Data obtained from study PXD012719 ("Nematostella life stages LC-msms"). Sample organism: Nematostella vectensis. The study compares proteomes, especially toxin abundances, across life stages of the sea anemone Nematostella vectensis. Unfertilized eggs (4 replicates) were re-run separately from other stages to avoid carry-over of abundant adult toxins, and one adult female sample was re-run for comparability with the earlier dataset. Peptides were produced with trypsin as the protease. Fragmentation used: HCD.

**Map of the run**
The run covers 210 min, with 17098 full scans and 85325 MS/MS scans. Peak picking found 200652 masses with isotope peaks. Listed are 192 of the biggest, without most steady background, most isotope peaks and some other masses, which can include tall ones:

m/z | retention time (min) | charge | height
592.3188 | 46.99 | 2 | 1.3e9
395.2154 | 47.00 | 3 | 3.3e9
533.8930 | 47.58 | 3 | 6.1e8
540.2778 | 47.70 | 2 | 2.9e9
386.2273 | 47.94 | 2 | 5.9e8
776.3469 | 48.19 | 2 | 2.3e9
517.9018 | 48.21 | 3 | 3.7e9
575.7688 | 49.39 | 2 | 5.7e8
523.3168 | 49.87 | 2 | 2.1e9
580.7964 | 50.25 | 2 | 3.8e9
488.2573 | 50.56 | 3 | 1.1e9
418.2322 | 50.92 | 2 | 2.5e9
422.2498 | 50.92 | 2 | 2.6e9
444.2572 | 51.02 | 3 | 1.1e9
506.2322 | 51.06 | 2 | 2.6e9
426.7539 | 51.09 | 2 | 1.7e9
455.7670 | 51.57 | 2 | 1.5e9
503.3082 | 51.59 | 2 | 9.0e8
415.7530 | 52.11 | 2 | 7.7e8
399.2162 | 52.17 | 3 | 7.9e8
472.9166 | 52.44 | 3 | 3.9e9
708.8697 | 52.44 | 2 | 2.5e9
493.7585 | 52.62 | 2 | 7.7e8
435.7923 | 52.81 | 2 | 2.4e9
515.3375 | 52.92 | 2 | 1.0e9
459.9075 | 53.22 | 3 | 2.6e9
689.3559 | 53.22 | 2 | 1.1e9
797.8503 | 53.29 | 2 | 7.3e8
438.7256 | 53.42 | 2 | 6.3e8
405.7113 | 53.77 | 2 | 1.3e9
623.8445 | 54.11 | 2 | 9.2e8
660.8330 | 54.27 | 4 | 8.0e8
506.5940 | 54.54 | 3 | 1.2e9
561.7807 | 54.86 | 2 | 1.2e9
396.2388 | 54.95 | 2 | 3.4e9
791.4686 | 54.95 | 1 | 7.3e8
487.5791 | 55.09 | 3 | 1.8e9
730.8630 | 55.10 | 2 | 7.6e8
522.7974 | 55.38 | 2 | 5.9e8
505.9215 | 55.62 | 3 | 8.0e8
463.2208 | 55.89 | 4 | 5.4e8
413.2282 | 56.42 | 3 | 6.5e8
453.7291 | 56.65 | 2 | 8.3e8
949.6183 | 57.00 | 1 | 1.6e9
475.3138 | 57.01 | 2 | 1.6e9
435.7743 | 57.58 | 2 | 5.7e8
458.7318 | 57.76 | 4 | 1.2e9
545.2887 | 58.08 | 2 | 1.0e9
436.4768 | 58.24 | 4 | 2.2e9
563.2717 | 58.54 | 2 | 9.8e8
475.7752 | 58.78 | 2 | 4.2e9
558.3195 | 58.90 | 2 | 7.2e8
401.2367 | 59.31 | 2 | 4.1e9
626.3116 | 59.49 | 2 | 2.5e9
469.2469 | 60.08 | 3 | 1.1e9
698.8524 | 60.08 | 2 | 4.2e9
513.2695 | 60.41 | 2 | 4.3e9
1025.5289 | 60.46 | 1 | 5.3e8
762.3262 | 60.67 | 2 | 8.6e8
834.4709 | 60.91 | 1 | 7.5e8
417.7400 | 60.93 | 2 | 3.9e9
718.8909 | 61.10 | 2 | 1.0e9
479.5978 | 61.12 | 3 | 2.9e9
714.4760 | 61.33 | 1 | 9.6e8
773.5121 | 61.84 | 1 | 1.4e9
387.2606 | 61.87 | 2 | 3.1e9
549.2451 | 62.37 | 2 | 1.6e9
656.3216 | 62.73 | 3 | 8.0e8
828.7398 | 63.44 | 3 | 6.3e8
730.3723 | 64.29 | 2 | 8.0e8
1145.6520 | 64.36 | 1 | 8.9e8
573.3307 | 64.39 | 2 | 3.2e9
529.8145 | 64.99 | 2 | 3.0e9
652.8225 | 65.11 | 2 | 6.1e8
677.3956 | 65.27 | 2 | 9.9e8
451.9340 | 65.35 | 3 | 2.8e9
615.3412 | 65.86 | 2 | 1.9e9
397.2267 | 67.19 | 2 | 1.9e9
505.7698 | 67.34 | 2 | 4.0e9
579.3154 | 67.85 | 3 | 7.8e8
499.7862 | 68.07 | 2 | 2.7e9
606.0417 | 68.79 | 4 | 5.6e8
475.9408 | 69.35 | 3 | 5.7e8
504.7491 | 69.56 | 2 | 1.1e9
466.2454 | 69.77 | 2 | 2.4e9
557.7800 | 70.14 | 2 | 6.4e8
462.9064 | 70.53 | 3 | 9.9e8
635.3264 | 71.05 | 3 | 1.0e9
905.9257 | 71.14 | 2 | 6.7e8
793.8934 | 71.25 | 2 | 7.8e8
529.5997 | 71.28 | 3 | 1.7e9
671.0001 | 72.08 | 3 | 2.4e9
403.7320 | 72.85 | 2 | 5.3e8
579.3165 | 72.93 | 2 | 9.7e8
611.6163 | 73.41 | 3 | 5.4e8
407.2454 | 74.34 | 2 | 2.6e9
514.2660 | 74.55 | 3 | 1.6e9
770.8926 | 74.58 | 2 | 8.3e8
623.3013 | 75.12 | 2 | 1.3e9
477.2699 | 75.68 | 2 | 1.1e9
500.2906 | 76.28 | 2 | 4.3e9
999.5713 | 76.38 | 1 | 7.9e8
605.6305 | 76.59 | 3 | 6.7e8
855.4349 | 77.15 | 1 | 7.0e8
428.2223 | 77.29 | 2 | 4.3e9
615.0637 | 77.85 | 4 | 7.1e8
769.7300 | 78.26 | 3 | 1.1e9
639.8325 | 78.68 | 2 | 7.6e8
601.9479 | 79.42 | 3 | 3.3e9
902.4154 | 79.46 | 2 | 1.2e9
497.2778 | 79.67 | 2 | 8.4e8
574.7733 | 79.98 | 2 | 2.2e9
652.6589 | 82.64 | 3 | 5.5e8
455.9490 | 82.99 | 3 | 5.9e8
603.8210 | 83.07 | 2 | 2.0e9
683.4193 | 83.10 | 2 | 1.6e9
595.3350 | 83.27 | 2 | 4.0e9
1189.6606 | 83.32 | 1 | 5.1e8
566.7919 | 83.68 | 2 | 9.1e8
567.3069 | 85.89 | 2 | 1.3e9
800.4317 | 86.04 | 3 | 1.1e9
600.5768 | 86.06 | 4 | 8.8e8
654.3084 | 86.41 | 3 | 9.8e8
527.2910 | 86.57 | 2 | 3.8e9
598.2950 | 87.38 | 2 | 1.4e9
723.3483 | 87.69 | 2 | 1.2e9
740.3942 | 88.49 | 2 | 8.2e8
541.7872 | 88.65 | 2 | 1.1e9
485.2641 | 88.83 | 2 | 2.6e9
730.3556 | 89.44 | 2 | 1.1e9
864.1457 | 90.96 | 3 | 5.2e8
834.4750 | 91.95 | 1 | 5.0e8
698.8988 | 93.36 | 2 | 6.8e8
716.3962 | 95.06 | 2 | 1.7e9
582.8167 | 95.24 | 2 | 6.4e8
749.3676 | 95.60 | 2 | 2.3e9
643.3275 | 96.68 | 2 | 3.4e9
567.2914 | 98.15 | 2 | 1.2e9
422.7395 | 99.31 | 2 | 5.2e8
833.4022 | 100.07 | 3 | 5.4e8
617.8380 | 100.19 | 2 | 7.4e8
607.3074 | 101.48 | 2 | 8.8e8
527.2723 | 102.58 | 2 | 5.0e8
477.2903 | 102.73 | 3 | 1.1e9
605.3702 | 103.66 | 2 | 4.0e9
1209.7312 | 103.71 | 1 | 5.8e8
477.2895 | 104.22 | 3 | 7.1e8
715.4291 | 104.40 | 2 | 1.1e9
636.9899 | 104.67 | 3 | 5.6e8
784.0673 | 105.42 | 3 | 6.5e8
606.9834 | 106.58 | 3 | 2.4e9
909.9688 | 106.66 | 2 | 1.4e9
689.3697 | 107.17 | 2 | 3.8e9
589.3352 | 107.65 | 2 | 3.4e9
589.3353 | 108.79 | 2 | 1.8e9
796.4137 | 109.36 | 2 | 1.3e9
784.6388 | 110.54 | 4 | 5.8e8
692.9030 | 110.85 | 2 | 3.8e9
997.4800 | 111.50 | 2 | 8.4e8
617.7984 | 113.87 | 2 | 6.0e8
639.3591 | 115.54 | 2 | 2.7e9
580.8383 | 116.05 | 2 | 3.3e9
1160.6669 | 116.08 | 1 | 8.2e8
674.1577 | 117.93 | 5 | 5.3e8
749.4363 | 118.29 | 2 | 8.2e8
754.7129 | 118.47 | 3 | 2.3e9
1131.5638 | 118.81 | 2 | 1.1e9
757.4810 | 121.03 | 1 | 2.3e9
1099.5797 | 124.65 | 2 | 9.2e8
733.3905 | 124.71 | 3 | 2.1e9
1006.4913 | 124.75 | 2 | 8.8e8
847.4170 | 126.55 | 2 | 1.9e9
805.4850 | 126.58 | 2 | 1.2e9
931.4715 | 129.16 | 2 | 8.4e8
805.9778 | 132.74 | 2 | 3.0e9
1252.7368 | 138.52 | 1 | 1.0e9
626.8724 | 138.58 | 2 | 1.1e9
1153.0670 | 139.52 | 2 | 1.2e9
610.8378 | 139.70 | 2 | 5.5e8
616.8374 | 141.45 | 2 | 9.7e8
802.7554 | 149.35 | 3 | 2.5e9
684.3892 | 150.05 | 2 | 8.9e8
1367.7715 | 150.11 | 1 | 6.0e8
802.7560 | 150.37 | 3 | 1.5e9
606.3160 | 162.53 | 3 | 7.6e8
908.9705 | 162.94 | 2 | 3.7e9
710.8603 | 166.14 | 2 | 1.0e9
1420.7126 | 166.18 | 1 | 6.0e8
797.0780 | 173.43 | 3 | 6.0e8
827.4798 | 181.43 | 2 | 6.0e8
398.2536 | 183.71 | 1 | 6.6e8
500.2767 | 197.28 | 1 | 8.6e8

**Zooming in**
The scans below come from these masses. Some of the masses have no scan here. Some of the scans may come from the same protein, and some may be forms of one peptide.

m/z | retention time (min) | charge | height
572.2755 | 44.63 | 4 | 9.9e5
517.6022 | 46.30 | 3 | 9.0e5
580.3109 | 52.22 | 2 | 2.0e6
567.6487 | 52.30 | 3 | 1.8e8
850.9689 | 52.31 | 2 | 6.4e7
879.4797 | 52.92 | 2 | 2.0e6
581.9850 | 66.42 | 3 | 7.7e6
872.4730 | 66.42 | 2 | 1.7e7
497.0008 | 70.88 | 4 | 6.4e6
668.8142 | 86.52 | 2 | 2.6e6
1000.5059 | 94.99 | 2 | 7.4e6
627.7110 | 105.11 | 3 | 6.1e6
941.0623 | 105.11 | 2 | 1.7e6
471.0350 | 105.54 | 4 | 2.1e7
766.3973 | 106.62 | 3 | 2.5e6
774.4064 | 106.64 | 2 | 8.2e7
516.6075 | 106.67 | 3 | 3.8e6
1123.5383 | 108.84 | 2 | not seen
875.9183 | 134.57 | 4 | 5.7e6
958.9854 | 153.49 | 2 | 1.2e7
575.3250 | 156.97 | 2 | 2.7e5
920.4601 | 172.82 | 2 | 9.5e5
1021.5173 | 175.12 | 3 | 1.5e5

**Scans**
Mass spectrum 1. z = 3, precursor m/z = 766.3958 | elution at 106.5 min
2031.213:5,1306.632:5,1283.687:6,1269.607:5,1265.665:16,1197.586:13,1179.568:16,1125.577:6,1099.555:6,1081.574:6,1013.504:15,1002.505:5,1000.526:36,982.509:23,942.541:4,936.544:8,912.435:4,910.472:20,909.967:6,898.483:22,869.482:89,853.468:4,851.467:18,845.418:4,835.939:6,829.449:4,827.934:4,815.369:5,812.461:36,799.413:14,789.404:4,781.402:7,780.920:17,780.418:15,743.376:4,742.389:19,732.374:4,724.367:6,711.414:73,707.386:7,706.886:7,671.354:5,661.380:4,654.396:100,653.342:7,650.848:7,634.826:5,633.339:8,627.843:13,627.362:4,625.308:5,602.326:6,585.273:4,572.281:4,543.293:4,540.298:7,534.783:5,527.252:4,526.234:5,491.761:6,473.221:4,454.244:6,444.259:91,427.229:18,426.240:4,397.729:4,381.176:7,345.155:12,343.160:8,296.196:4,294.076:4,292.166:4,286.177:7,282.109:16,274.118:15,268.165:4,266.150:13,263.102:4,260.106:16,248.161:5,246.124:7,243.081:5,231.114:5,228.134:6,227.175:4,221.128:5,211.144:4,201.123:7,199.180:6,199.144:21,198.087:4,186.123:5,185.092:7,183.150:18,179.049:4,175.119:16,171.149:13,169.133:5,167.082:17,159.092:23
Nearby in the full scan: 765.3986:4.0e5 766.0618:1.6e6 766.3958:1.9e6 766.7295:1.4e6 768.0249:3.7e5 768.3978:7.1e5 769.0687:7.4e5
Identified fragments: no assignments
Matches: no reliable match

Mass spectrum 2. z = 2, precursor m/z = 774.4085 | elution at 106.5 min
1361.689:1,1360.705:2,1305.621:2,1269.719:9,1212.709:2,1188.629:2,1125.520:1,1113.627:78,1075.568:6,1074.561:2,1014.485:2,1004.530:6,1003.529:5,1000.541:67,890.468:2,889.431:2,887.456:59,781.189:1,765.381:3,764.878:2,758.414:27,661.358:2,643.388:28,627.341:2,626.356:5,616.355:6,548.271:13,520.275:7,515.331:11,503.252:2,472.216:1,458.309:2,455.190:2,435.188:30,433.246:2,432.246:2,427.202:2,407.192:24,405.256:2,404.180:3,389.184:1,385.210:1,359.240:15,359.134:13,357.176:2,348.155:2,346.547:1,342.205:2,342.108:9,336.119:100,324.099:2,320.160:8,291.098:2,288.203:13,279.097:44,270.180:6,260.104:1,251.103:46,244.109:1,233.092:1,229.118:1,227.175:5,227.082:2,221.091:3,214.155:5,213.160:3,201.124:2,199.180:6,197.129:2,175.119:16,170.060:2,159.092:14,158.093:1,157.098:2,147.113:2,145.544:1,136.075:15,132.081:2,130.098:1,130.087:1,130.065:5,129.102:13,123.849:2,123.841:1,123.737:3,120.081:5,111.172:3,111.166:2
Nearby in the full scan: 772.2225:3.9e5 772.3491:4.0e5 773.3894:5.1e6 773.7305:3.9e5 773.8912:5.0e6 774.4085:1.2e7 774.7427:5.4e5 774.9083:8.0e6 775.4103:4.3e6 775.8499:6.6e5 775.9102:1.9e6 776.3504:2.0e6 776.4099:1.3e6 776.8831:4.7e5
Identified fragments: 175.119 y1 | 288.203 y2 | 359.240 y3 | 458.309 y4 | 515.331 y5 | 643.388 y6 | 758.414 y7 | 887.456 y8 | 1000.541 y9 | 1113.627 y10 | 1269.719 y12 | 279.097 b2 | 336.119 b3 | 435.188 b4 | 548.271 b5 | 661.358 b6 | 158.093 y1-NH3 | 626.356 y6-NH3 | 251.103 a2 | 407.192 a4 | 520.275 a5 | 129.102 int(GV-CO) | 157.098 int(GV) | 199.180 int(LL-CO) | 213.160 int(VL) | 221.091 int(YG) | 227.175 int(LL) | 270.180 int(GVL) | 320.160 int(YGV) | 433.246 int(YGVL) | 136.075 immonium Y
Matches:
- DYGVLLEDQGVALR, 99%
From: thioredoxin-dependent peroxiredoxin (NEMVEDRAFT_v1g198315, A7RK73)

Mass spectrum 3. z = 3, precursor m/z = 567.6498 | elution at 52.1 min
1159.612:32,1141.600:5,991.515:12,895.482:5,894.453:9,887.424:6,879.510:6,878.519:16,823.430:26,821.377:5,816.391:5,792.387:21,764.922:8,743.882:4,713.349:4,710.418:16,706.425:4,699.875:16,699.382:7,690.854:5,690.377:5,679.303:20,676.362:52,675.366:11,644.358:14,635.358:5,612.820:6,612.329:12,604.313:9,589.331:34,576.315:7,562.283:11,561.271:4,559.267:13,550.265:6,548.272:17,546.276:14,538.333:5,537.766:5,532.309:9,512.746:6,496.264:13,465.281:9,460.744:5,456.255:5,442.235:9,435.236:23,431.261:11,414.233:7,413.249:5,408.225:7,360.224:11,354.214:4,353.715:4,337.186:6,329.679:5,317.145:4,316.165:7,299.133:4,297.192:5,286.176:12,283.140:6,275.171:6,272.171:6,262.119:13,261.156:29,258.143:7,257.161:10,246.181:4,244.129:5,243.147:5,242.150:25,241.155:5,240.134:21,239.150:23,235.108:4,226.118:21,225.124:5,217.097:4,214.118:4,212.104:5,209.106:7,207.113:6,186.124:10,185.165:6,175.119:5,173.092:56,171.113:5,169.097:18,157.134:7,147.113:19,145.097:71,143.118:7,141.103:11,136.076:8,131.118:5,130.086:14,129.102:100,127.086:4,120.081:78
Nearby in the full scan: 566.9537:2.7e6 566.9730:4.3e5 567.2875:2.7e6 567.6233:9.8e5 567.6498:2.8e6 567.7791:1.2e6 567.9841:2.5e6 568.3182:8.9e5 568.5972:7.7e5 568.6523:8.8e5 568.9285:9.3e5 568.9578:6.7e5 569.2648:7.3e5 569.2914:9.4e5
Identified fragments: 147.113 y1 | 261.156 y2 | 360.224 y3 | 431.261 y4 | 532.309 y5 | 589.331 y6 | 676.362 y7 | 823.430 y8 | 991.515 y10 | 496.264 y10 2+ | 1159.612 y12 | 644.358 y13 2+ | 764.922 y15 2+ | 173.092 b2 | 286.176 b3 | 414.233 b4 | 710.418 b7 | 129.102 y1-H2O | 130.086 y1-NH3 | 243.147 y2-H2O | 244.129 y2-NH3 | 413.249 y4-H2O | 258.143 y5-NH3 2+ | 329.679 y7-H2O 2+ | 1141.600 y12-H2O | 635.358 y13-H2O 2+ | 699.382 y14-H2O 2+ | 699.875 y14-NH3 2+ | 576.315 b12-H2O 2+ | 145.097 a2 | 141.103 int(PA-CO) | 143.118 int(AV-CO) | 169.097 int(PA) | 171.113 int(AV) | 186.124 int(VN-CO) | 207.113 int(FS-CO) | 214.118 int(VN) | 217.097 int(FS-H2O) | 235.108 int(FS) | 240.134 int(APA) | 242.150 int(IQ) | 257.161 int(QK) | 297.192 int(KPA) | 316.165 int(PAF) | 317.145 int(SGTA) | 337.186 int(PAPA) | 354.214 int(QKP) | 120.081 immonium F
Matches:
- TAIQKPAPAFSGTAVNK, 99%
From: thioredoxin-dependent peroxiredoxin (NEMVEDRAFT_v1g198315, A7RK73)

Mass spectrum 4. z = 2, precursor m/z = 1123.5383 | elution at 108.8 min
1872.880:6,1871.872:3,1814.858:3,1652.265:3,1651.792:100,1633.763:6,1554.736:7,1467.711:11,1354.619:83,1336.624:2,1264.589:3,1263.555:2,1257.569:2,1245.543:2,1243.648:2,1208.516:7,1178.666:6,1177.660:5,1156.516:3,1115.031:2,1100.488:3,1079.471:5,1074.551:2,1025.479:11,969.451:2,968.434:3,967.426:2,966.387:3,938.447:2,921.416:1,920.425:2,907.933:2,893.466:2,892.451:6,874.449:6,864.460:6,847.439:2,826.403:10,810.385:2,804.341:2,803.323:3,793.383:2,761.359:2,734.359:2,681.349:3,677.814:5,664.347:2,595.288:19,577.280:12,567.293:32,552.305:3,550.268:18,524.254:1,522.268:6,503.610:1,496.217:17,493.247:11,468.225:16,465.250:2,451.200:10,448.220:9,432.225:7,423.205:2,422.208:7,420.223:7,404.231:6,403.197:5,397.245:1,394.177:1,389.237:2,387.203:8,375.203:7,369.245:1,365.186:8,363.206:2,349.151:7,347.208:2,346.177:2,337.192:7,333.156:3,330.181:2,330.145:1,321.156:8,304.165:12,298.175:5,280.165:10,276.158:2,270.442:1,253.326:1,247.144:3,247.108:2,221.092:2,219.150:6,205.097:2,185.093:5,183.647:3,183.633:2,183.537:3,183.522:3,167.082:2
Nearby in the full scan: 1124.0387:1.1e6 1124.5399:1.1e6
Identified fragments: 276.158 y2 | 389.237 y3 | 552.305 y4 | 681.349 y5 | 810.385 y6 | 938.447 y7 | 1025.479 y8 | 1156.516 y9 | 1257.569 y10 | 1354.619 y11 | 677.814 y11 2+ | 1467.711 y12 | 734.359 y12 2+ | 1554.736 y13 | 1651.792 y14 | 826.403 y14 2+ | 1814.858 y15 | 907.933 y15 2+ | 1871.872 y16 | 247.144 b2 | 304.165 b3 | 375.203 b4 | 432.225 b5 | 595.288 b6 | 892.451 b9 | 920.425 y7-H2O | 921.416 y7-NH3 | 1336.624 y11-H2O | 1633.763 y14-H2O | 577.280 b6-H2O | 761.359 b8-H2O | 874.449 b9-H2O | 219.150 a2 | 347.208 a4 | 404.231 a5 | 567.293 a6 | 864.460 a9 | 1115.031 prec-NH3 2+ | 167.082 int(PS-H2O) | 185.093 int(PS) | 205.097 int(FG) | 221.092 int(GY) | 280.165 int(PSL-H2O) | 298.175 int(PSL) | 333.156 int(FGAG) | 349.151 int(GAGY) | 1872.880 y16 iso1
Matches:
- VFGAGYPSLPTMSQEEYLEK, 99%
From: Immunoglobulin-binding protein 1 (NEMVEDRAFT_v1g238312, A7RHJ2)

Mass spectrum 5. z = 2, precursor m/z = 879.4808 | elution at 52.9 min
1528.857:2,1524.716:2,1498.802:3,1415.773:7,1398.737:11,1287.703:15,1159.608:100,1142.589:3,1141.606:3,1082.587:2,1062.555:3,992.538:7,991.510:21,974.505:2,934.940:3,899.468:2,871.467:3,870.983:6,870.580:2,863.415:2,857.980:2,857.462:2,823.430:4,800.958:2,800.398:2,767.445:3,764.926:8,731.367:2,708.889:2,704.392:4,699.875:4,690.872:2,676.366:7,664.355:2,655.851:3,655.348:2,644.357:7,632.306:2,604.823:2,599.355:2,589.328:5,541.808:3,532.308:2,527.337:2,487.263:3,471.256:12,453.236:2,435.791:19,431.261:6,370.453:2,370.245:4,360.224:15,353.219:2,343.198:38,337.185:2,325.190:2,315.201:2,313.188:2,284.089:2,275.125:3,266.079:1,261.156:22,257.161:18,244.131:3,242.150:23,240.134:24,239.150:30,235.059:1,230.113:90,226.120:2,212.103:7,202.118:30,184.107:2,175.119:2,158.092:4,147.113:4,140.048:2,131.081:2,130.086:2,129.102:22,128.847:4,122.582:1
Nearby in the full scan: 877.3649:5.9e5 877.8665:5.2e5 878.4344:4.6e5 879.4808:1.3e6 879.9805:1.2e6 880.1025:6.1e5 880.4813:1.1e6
Compared with scan 3, the neutral mass is about 57.02 Da heavier. Shared peaks include that scan's y5, y6, y7, y8, y10, y12, y13 2+ and y15 2+. Moved by the same mass: scan 3's b2 to 230.113, b3 to 343.198, b4 to 471.256, b7 to 767.445.
Identified fragments: 147.113 y1 | 261.156 y2 | 360.224 y3 | 431.261 y4 | 532.308 y5 | 589.328 y6 | 676.366 y7 | 823.430 y8 | 991.510 y10 | 1062.555 y11 | 1159.608 y12 | 1287.703 y13 | 644.357 y13 2+ | 1415.773 y14 | 1528.857 y15 | 764.926 y15 2+ | 230.113 b2 | 343.198 b3 | 471.256 b4 | 599.355 b5 | 767.445 b7 | 1082.587 b10 | 541.808 b10 2+ | 664.355 b13 2+ | 1398.737 b14 | 699.875 b14 2+ | 129.102 y1-H2O | 130.086 y1-NH3 | 244.131 y2-NH3 | 487.263 y10-H2O 2+ | 1141.606 y12-H2O | 1142.589 y12-NH3 | 212.103 b2-H2O | 325.190 b3-H2O | 604.823 b12-H2O 2+ | 655.348 b13-H2O 2+ | 690.872 b14-H2O 2+ | 131.081 a1 | 202.118 a2 | 315.201 a3 | 240.134 int(APA) | 242.150 int(IQ) | 257.161 int(QK) | 313.188 int(AIQ) | 337.185 int(PAPA) | 370.245 int(IQK) | 655.851 b13-H2O 2+ iso1
Matches:
- (+57.02)-TAIQKPAPAFSGTAVNK, 70%
From: thioredoxin-dependent peroxiredoxin (NEMVEDRAFT_v1g198315, A7RK73), if the peptide is right

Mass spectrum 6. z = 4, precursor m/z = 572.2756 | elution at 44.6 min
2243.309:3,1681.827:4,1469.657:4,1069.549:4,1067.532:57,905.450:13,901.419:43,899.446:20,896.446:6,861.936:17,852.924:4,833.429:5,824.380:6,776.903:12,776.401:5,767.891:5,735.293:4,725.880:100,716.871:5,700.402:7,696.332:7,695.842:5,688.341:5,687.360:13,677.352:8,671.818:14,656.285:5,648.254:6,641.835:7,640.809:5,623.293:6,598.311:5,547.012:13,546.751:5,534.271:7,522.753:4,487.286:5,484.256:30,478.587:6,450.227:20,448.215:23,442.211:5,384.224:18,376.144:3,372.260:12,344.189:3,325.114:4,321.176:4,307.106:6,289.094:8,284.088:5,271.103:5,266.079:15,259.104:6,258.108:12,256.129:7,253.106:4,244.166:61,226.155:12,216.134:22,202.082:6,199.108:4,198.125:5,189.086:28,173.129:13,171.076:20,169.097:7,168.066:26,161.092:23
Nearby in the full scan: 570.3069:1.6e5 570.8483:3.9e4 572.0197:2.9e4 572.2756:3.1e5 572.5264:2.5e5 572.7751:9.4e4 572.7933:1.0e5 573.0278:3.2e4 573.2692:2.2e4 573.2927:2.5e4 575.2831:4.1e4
Identified fragments: 321.176 y3 | 161.092 y3 2+ | 623.293 y11 2+ | 671.818 y12 2+ | 448.215 y12 3+ | 696.332 y19 3+ | 199.108 b2 | 256.129 b3 | 598.311 b6 | 216.134 y2-H2O
Matches:
- TPGVDKTEDPHRTQGTEDSSK at M+1, 40%
From: Ubiquinone biosynthesis protein (NEMVEDRAFT_v1g193777, A7SUS2), if the peptide is right

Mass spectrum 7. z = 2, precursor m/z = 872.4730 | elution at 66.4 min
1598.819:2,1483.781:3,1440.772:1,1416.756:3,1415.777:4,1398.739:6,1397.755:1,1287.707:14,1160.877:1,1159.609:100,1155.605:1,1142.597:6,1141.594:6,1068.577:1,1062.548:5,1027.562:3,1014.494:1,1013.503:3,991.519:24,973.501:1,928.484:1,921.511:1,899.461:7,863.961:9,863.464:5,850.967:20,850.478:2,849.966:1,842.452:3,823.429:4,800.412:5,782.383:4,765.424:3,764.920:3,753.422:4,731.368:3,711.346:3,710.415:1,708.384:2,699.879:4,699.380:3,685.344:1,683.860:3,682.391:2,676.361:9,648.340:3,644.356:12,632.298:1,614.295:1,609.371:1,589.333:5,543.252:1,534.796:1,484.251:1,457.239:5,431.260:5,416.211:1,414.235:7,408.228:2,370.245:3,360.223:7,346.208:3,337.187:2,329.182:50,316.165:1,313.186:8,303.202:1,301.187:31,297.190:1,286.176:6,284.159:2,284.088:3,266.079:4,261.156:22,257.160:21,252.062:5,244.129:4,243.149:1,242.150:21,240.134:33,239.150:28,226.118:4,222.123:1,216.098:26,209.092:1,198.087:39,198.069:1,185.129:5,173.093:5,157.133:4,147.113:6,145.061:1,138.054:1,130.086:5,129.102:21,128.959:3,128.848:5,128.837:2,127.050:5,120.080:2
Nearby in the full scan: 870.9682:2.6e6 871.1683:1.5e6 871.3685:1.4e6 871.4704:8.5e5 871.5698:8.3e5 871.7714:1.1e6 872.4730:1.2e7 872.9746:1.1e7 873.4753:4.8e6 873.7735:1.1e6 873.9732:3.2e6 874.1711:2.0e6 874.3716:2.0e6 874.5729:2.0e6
Compared with scan 3, this peptide measures about 43.00 Da heavier. Shared peaks include scan 3's y4, y6, y7, y8, y10, y12, y13 2+ and y15 2+. Shifted by that mass: scan 3's b2 to 216.098, b3 to 329.182, b4 to 457.239, b7 to 753.422.
Identified fragments: 147.113 y1 | 261.156 y2 | 360.223 y3 | 431.260 y4 | 589.333 y6 | 676.361 y7 | 823.429 y8 | 991.519 y10 | 1062.548 y11 | 1159.609 y12 | 1287.707 y13 | 644.356 y13 2+ | 1415.777 y14 | 708.384 y14 2+ | 764.920 y15 2+ | 145.061 b1 | 216.098 b2 | 329.182 b3 | 457.239 b4 | 682.391 b6 | 753.422 b7 | 850.478 b8 | 921.511 b9 | 1068.577 b10 | 534.796 b10 2+ | 1155.605 b11 | 1483.781 b15 | 129.102 y1-H2O | 130.086 y1-NH3 | 244.129 y2-NH3 | 414.235 y4-NH3 | 973.501 y10-H2O | 1141.594 y12-H2O | 1397.755 y14-H2O | 1398.739 y14-NH3 | 699.380 y14-H2O 2+ | 699.879 y14-NH3 2+ | 198.087 b2-H2O | 648.340 b13-H2O 2+ | 683.860 b14-H2O 2+ | 301.187 a3 | 863.464 prec-H2O 2+ | 863.961 prec-NH3 2+ | 157.133 int(AI-CO) | 173.093 int(TA) | 185.129 int(AI) | 240.134 int(APA) | 242.150 int(IQ) | 257.160 int(QK) | 297.190 int(KPA) | 313.186 int(AIQ) | 316.165 int(PAF) | 337.187 int(PAPA) | 370.245 int(IQK) | 484.251 int(PAPAF) | 120.080 immonium F | 765.424 y15 2+ iso1 | 1142.597 y12-H2O iso1
Matches:
- (+43.01)-TAIQKPAPAFSGTAVNK, 90%
From: thioredoxin-dependent peroxiredoxin (NEMVEDRAFT_v1g198315, A7RK73)

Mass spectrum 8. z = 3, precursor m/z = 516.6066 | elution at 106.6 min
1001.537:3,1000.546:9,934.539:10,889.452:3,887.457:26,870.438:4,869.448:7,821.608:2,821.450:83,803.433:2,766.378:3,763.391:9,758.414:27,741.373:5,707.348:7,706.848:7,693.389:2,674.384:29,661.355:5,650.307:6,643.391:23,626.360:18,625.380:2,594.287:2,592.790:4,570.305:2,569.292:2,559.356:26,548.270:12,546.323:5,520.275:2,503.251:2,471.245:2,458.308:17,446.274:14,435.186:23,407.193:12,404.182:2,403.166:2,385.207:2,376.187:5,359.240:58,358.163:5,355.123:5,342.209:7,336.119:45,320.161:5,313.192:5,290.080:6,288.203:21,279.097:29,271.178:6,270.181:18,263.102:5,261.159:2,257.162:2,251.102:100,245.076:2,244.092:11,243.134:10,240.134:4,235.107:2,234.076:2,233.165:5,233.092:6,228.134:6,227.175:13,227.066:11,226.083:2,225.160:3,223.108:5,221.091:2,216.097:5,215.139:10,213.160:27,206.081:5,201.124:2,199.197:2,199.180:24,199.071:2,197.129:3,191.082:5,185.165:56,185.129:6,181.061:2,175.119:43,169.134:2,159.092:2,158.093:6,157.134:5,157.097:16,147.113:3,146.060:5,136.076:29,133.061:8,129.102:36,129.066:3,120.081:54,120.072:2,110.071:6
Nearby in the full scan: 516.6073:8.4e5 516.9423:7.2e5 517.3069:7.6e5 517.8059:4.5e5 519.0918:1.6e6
Same neutral mass as scan 2, at another charge and at about the same time. Shared peaks include scan 2's y1, y2, y3, y4, y6, y7, y8 and y9.
Identified fragments: 175.119 y1 | 288.203 y2 | 359.240 y3 | 458.308 y4 | 643.391 y6 | 758.414 y7 | 887.457 y8 | 1000.546 y9 | 279.097 b2 | 336.119 b3 | 435.186 b4 | 548.270 b5 | 661.355 b6 | 158.093 y1-NH3 | 271.178 y2-NH3 | 626.360 y6-NH3 | 869.448 y8-H2O | 870.438 y8-NH3 | 251.102 a2 | 407.193 a4 | 520.275 a5 | 129.102 int(GV-CO) | 157.097 int(GV) | 157.134 int(AL-CO) | 185.129 int(AL) | 199.180 int(LL-CO) | 215.139 int(LE-CO) | 216.097 int(DQ-CO) | 221.091 int(YG) | 227.066 int(ED-H2O) | 227.175 int(LL) | 228.134 int(GVA) | 243.134 int(LE) | 244.092 int(DQ) | 245.076 int(ED) | 270.181 int(GVL) | 320.161 int(YGV) | 358.163 int(LED) | 471.245 int(LLED) | 136.076 immonium Y
Matches:
- DYGVLLEDQGVALR, 99%
From: thioredoxin-dependent peroxiredoxin (NEMVEDRAFT_v1g198315, A7RK73)
Further peaks fit a co-eluting peptide: VLFDLSLAR (2+), giving 213.160 b2 | 446.274 y4 | 559.356 y5 | 674.384 y6 | 821.450 y7 | 934.539 y8

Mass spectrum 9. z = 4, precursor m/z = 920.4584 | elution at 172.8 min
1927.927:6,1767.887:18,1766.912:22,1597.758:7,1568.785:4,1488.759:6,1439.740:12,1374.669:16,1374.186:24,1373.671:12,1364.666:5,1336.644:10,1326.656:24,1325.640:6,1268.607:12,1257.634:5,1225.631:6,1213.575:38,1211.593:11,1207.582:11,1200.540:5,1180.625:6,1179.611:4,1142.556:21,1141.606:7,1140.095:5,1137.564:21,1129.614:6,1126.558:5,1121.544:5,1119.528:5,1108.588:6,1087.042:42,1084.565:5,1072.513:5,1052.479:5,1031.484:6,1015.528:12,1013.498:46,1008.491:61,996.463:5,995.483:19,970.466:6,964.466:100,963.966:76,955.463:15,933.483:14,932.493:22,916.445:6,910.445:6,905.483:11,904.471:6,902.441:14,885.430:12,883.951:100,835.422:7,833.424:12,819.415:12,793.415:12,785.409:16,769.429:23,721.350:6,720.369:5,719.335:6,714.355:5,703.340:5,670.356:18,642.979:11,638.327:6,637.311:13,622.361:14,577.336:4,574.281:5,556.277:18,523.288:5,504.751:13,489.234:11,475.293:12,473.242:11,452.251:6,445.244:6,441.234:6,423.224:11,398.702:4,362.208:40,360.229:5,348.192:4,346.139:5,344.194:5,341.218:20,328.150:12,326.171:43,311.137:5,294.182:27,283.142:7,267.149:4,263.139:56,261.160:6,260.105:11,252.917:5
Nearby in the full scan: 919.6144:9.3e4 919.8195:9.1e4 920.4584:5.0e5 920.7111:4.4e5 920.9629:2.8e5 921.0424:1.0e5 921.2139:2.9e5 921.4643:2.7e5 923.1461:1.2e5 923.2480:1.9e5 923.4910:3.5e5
Identified fragments: 294.182 y2 | 423.224 y3 | 637.311 y5 | 793.415 y6 | 995.483 y8 | 1142.556 y9 | 1213.575 y10 | 1326.656 y11 | 1439.740 y12 | 720.369 y12 2+ | 1568.785 y13 | 835.422 y14 2+ | 1766.912 y15 | 883.951 y15 2+ | 963.966 y16 2+ | 642.979 y16 3+ | 1013.498 y17 2+ | 1087.042 y18 2+ | 1137.564 y19 2+ | 1268.607 y21 2+ | 1373.671 y23 2+ | 970.466 y24 3+ | 263.139 b2 | 362.208 b3 | 475.293 b4 | 622.361 b5 | 769.429 b6 | 932.493 b7 | 1257.634 b10 | 489.234 y8-H2O 2+ | 955.463 y16-NH3 2+ | 1364.666 y23-H2O 2+ | 344.194 b3-H2O | 260.105 int(VC(+57.02)) | 261.160 int(LF) | 283.142 int(FY-CO) | 311.137 int(FY) | 326.171 int(PLD) | 328.150 int(PTE) | 348.192 int(TFV) | 360.229 int(VLF) | 441.234 int(PTEI) | 473.242 int(PLDF) | 721.350 int(PLDFTF) | 964.466 y16 2+ iso1
Matches:
- YVVLFFYPLDFTFVC(+57.02)PTEIIAFSDRVDEFK at M+1, 99%
From: thioredoxin-dependent peroxiredoxin (NEMVEDRAFT_v1g198315, A7RK73)

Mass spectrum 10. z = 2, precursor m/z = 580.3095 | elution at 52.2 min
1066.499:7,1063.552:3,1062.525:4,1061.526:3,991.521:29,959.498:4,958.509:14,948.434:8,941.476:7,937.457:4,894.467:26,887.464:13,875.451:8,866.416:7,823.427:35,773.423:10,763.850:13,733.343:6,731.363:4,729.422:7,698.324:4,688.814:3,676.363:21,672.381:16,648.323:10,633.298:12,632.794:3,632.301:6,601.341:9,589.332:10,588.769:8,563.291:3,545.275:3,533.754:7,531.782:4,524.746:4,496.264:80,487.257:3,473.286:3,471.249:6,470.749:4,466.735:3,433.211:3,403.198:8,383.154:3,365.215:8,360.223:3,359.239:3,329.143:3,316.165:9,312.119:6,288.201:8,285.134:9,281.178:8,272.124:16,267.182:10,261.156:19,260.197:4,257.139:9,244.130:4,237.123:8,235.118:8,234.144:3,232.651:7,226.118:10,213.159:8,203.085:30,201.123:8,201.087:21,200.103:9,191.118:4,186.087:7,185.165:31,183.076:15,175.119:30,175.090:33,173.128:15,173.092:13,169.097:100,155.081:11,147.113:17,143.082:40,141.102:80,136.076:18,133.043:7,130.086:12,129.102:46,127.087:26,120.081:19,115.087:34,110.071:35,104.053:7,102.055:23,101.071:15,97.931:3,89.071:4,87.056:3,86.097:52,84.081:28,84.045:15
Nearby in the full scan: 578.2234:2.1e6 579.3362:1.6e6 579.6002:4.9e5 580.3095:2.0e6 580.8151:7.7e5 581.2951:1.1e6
Against scan 3, this peptide measures about 541.32 Da lighter. Shared peaks include that scan's y1, y2, y3, y6, y7, y8, y10 and y10 2+. Shifted by that mass: scan 3's b7 to 169.097 (b2 here).
Identified fragments: 147.113 y1 | 261.156 y2 | 360.223 y3 | 589.332 y6 | 676.363 y7 | 823.427 y8 | 894.467 y9 | 991.521 y10 | 496.264 y10 2+ | 531.782 y11 2+ | 169.097 b2 | 129.102 y1-H2O | 130.086 y1-NH3 | 244.130 y2-NH3 | 487.257 y10-H2O 2+ | 141.102 a2 | 316.165 int(PAF) | 403.198 int(PAFS) | 84.081 immonium K-NH3 | 87.056 immonium N | 120.081 immonium F
Matches:
- PAPAFSGTAVNK, 99%
From: thioredoxin-dependent peroxiredoxin (NEMVEDRAFT_v1g198315, A7RK73)

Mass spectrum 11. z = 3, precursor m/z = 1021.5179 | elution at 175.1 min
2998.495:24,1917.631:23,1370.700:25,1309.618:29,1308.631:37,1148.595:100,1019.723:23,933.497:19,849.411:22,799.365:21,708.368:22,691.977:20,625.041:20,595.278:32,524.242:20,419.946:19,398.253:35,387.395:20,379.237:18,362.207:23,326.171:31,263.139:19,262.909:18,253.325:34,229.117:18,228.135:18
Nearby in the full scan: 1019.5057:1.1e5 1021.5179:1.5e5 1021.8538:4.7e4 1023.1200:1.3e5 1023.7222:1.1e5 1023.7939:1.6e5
Identified fragments: 524.242 y4 | 595.278 y5 | 708.368 y6 | 1148.595 y10 | 1308.631 y11 | 263.139 b2 | 362.207 b3 | 326.171 int(PLD)
Matches:
- YVVLFFYPLDFTFVC(+57.02)PTEIIAFSDR at M+3, 90%
From: thioredoxin-dependent peroxiredoxin (NEMVEDRAFT_v1g198315, A7RK73)

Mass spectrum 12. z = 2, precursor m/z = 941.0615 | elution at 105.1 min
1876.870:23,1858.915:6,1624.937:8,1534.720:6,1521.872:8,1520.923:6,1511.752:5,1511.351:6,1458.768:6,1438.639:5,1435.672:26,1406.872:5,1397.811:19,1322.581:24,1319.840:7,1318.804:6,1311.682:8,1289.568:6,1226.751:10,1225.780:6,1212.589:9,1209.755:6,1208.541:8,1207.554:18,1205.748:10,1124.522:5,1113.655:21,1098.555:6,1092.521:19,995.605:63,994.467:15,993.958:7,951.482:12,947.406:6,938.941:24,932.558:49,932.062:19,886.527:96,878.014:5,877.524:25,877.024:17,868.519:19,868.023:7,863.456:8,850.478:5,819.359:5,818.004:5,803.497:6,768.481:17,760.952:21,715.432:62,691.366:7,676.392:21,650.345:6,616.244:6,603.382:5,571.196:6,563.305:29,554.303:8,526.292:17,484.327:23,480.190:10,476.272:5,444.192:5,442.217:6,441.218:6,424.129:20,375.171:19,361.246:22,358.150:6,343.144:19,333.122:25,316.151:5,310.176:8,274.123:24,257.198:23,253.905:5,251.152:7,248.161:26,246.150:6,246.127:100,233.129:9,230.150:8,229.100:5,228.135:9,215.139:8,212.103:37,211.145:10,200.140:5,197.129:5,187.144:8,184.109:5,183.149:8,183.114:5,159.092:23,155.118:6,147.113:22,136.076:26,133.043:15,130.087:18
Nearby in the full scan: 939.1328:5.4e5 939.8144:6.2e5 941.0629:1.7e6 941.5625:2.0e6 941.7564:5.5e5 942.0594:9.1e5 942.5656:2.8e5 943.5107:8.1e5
Identified fragments: 147.113 y1 | 248.161 y2 | 361.246 y3 | 476.272 y4 | 563.305 y5 | 676.392 y6 | 886.527 y8 | 1113.655 y10 | 1226.751 y11 | 1397.811 y13 | 1624.937 y16 | 877.024 y17 2+ | 257.198 b2 | 484.327 b5 | 768.481 b8 | 995.605 b10 | 1205.748 b12 | 603.382 b12 2+ | 1318.804 b13 | 760.952 b15 2+ | 868.023 b17 2+ | 130.087 y1-NH3 | 230.150 y2-H2O | 868.519 y8-H2O | 932.062 prec-H2O 2+ | 932.558 prec-NH3 2+ | 228.135 int(GGI) | 316.151 int(LSD) | 526.292 int(PILSD) | 877.524 y17 2+ iso1
Matches:
- KKGGIGNINIPILSDLTK, 99%
From: thioredoxin-dependent peroxiredoxin (NEMVEDRAFT_v1g198315, A7RK73)

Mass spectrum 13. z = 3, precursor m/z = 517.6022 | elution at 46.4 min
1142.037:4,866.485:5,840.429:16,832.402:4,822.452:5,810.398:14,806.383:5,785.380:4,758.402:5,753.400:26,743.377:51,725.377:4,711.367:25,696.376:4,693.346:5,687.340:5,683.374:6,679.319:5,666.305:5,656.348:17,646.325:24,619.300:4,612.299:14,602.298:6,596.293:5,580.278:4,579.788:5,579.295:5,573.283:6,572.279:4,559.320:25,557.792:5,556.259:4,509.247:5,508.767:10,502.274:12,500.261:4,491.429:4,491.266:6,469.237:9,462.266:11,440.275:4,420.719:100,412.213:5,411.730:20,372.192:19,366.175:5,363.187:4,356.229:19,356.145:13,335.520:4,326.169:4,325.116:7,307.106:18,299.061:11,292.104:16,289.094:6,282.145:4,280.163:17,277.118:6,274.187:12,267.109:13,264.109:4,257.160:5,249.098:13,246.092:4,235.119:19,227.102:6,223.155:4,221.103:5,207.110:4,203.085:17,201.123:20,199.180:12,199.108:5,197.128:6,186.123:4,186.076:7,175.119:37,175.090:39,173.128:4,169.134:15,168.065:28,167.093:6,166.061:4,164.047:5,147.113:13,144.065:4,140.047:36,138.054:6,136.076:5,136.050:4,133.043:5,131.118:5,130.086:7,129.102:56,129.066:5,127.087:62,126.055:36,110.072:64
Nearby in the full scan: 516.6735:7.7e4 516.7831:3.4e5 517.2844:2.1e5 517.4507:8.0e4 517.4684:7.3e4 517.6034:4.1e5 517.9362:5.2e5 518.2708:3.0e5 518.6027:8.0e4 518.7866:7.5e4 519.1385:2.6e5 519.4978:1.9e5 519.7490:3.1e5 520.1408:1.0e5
Identified fragments: 175.119 y1 | 646.325 y5 | 743.377 y6 | 372.192 y6 2+ | 840.429 y7 | 420.719 y7 2+ | 129.066 b2 | 257.160 b3 | 356.229 b4 | 711.367 b7 | 363.187 y6-H2O 2+ | 683.374 a7 | 282.145 int(PPS) | 326.169 int(VPE) | 356.145 int(PEE)
Matches:
- AGKVPEEPPSQQQR, 99%
From: Immunoglobulin-binding protein 1 (NEMVEDRAFT_v1g238312, A7RHJ2)

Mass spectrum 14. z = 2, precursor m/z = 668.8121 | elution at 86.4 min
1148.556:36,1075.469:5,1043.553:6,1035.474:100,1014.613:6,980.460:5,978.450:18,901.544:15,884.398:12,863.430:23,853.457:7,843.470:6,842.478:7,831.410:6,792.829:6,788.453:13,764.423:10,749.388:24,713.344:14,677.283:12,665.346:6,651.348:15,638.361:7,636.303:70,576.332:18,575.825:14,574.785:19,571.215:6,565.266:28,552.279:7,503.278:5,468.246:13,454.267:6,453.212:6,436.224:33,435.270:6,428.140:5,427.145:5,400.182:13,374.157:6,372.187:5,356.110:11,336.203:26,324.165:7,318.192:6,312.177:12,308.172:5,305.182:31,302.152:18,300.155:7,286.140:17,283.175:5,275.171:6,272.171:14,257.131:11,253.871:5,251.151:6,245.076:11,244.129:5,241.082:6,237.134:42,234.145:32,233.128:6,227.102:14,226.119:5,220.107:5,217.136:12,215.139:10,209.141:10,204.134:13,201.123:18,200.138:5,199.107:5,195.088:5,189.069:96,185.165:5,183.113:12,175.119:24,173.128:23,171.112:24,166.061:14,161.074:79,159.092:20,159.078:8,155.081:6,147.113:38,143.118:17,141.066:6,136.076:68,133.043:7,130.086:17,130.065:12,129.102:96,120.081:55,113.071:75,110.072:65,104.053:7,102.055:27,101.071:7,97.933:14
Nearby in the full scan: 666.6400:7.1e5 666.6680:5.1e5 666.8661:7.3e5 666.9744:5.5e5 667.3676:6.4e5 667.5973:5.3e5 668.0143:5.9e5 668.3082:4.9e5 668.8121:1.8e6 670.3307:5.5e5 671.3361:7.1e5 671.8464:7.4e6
Identified fragments: 147.113 y1 | 234.145 y2 | 305.182 y3 | 436.224 y4 | 565.266 y5 | 636.303 y6 | 749.388 y7 | 863.430 y8 | 978.450 y9 | 1035.474 y10 | 1148.556 y11 | 574.785 y11 2+ | 189.069 b2 | 302.152 b3 | 129.102 y1-H2O | 130.086 y1-NH3 | 571.215 b6-NH3 | 161.074 a2 | 286.140 int(LGD) | 400.182 int(LGDN) | 102.055 immonium E | 104.053 immonium M
Matches:
- GMLGDNLAEMASK, 90%
From: 4-hydroxy-4-methyl-2-oxoglutarate aldolase (NEMVEDRAFT_v1g131218, A7STJ3)

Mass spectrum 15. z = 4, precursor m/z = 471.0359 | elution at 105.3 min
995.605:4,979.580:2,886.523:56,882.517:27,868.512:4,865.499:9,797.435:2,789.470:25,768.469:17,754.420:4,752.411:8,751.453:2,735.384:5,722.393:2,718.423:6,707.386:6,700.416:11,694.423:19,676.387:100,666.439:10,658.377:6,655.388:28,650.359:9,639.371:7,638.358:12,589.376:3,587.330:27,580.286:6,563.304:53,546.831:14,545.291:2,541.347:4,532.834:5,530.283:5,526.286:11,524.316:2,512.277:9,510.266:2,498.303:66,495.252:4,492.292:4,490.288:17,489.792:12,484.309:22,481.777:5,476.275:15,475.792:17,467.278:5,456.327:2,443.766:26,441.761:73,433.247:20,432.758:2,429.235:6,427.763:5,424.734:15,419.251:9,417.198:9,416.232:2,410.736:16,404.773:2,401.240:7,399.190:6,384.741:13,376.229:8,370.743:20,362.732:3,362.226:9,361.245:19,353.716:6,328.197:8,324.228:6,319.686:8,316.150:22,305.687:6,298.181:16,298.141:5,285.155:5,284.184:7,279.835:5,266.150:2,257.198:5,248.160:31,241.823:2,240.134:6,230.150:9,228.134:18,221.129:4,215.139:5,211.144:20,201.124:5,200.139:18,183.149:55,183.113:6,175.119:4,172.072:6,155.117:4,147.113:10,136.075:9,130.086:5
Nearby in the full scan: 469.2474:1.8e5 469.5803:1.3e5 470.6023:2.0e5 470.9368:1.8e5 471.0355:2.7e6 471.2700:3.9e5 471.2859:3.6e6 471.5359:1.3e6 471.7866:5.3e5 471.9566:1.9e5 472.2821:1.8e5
The same neutral mass as scan 12, in a different charge state and at about the same time. Shared peaks include that scan's b10, y1, y2, y3, y4, y5, y6 and y8.
Identified fragments: 147.113 y1 | 248.160 y2 | 361.245 y3 | 476.275 y4 | 563.304 y5 | 676.387 y6 | 789.470 y7 | 886.523 y8 | 443.766 y8 2+ | 257.198 b2 | 541.347 b6 | 655.388 b7 | 328.197 b7 2+ | 768.469 b8 | 384.741 b8 2+ | 882.517 b9 | 441.761 b9 2+ | 995.605 b10 | 498.303 b10 2+ | 546.831 b11 2+ | 130.086 y1-NH3 | 230.150 y2-H2O | 545.291 y5-H2O | 658.377 y6-H2O | 868.512 y8-H2O | 524.316 b6-NH3 | 638.358 b7-NH3 | 319.686 b7-NH3 2+ | 751.453 b8-NH3 | 376.229 b8-NH3 2+ | 865.499 b9-NH3 | 432.758 b9-H2O 2+ | 433.247 b9-NH3 2+ | 489.792 b10-NH3 2+ | 694.423 b14-H2O 2+ | 172.072 int(GN) | 183.113 int(LS-H2O) | 183.149 int(IP-CO) | 200.139 int(NI-CO) | 201.124 int(LS) | 211.144 int(IP) | 215.139 int(LT) | 228.134 int(NI) | 285.155 int(IGN) | 298.141 int(LSD-H2O) | 316.150 int(LSD) | 324.228 int(IPI) | 417.198 int(SDLT) | 429.235 int(ILSD) | 526.286 int(PILSD) | 639.371 int(PILSDL)
Matches:
- KKGGIGNINIPILSDLTK, 99%
From: thioredoxin-dependent peroxiredoxin (NEMVEDRAFT_v1g198315, A7RK73)

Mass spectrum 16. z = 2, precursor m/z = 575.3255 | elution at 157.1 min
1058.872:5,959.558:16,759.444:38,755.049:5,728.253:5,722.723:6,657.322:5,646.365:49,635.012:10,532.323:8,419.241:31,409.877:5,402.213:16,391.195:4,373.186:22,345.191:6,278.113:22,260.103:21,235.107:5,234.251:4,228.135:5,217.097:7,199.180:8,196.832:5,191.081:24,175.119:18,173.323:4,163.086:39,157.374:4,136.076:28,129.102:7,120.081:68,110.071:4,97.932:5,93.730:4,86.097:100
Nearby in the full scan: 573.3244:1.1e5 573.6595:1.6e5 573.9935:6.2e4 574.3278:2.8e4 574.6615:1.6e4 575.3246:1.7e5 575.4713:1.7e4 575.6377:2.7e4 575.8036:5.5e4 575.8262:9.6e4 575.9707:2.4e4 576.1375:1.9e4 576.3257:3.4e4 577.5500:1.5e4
Identified fragments: no assignments
Matches: no peptide assigned

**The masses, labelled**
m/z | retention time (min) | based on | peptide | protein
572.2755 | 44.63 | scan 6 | TPGVDKTEDPHRTQGTEDSSK at M+1 (only a guess) | Ubiquinone biosynthesis protein (A7SUS2), if the peptide is right
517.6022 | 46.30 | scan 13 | AGKVPEEPPSQQQR | Immunoglobulin-binding protein 1 (A7RHJ2)
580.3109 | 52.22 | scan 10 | PAPAFSGTAVNK | thioredoxin-dependent peroxiredoxin (A7RK73)
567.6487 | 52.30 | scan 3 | TAIQKPAPAFSGTAVNK | thioredoxin-dependent peroxiredoxin (A7RK73)
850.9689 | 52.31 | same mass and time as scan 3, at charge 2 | TAIQKPAPAFSGTAVNK | thioredoxin-dependent peroxiredoxin (A7RK73)
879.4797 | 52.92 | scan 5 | (+57.02)-TAIQKPAPAFSGTAVNK (uncertain) | thioredoxin-dependent peroxiredoxin (A7RK73), if the peptide is right
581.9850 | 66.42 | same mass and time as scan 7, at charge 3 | (+43.01)-TAIQKPAPAFSGTAVNK | thioredoxin-dependent peroxiredoxin (A7RK73)
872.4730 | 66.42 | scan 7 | (+43.01)-TAIQKPAPAFSGTAVNK | thioredoxin-dependent peroxiredoxin (A7RK73)
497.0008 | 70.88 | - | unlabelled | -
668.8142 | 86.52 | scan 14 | GMLGDNLAEMASK | 4-hydroxy-4-methyl-2-oxoglutarate aldolase (A7STJ3)
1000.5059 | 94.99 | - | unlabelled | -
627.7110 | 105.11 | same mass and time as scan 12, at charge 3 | KKGGIGNINIPILSDLTK | thioredoxin-dependent peroxiredoxin (A7RK73)
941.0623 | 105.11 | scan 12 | KKGGIGNINIPILSDLTK | thioredoxin-dependent peroxiredoxin (A7RK73)
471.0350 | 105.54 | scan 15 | KKGGIGNINIPILSDLTK | thioredoxin-dependent peroxiredoxin (A7RK73)
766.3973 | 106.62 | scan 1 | unlabelled | -
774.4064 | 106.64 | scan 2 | DYGVLLEDQGVALR | thioredoxin-dependent peroxiredoxin (A7RK73)
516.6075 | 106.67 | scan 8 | DYGVLLEDQGVALR | thioredoxin-dependent peroxiredoxin (A7RK73)
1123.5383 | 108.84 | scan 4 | VFGAGYPSLPTMSQEEYLEK | Immunoglobulin-binding protein 1 (A7RHJ2)
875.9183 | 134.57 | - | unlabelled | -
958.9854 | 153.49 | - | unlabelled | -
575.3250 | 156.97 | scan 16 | unlabelled | -
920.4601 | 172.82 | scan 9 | YVVLFFYPLDFTFVC(+57.02)PTEIIAFSDRVDEFK at M+1 | thioredoxin-dependent peroxiredoxin (A7RK73)
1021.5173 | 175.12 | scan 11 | YVVLFFYPLDFTFVC(+57.02)PTEIIAFSDR at M+3 | thioredoxin-dependent peroxiredoxin (A7RK73)

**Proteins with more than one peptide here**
- Scans 2, 3, 7, 8, 9, 10, 11, 12 and 15: 6 peptides of thioredoxin-dependent peroxiredoxin (NEMVEDRAFT_v1g198315, A7RK73). These scans cover residues 4-20, 36-65, 91-108 and 113-126 of its 196 residues. Scan 5 may belong here too.
- Scans 4 and 13: 2 peptides of Immunoglobulin-binding protein 1 (NEMVEDRAFT_v1g238312, A7RHJ2). These scans cover residues 221-234 and 251-270 of its 336 residues.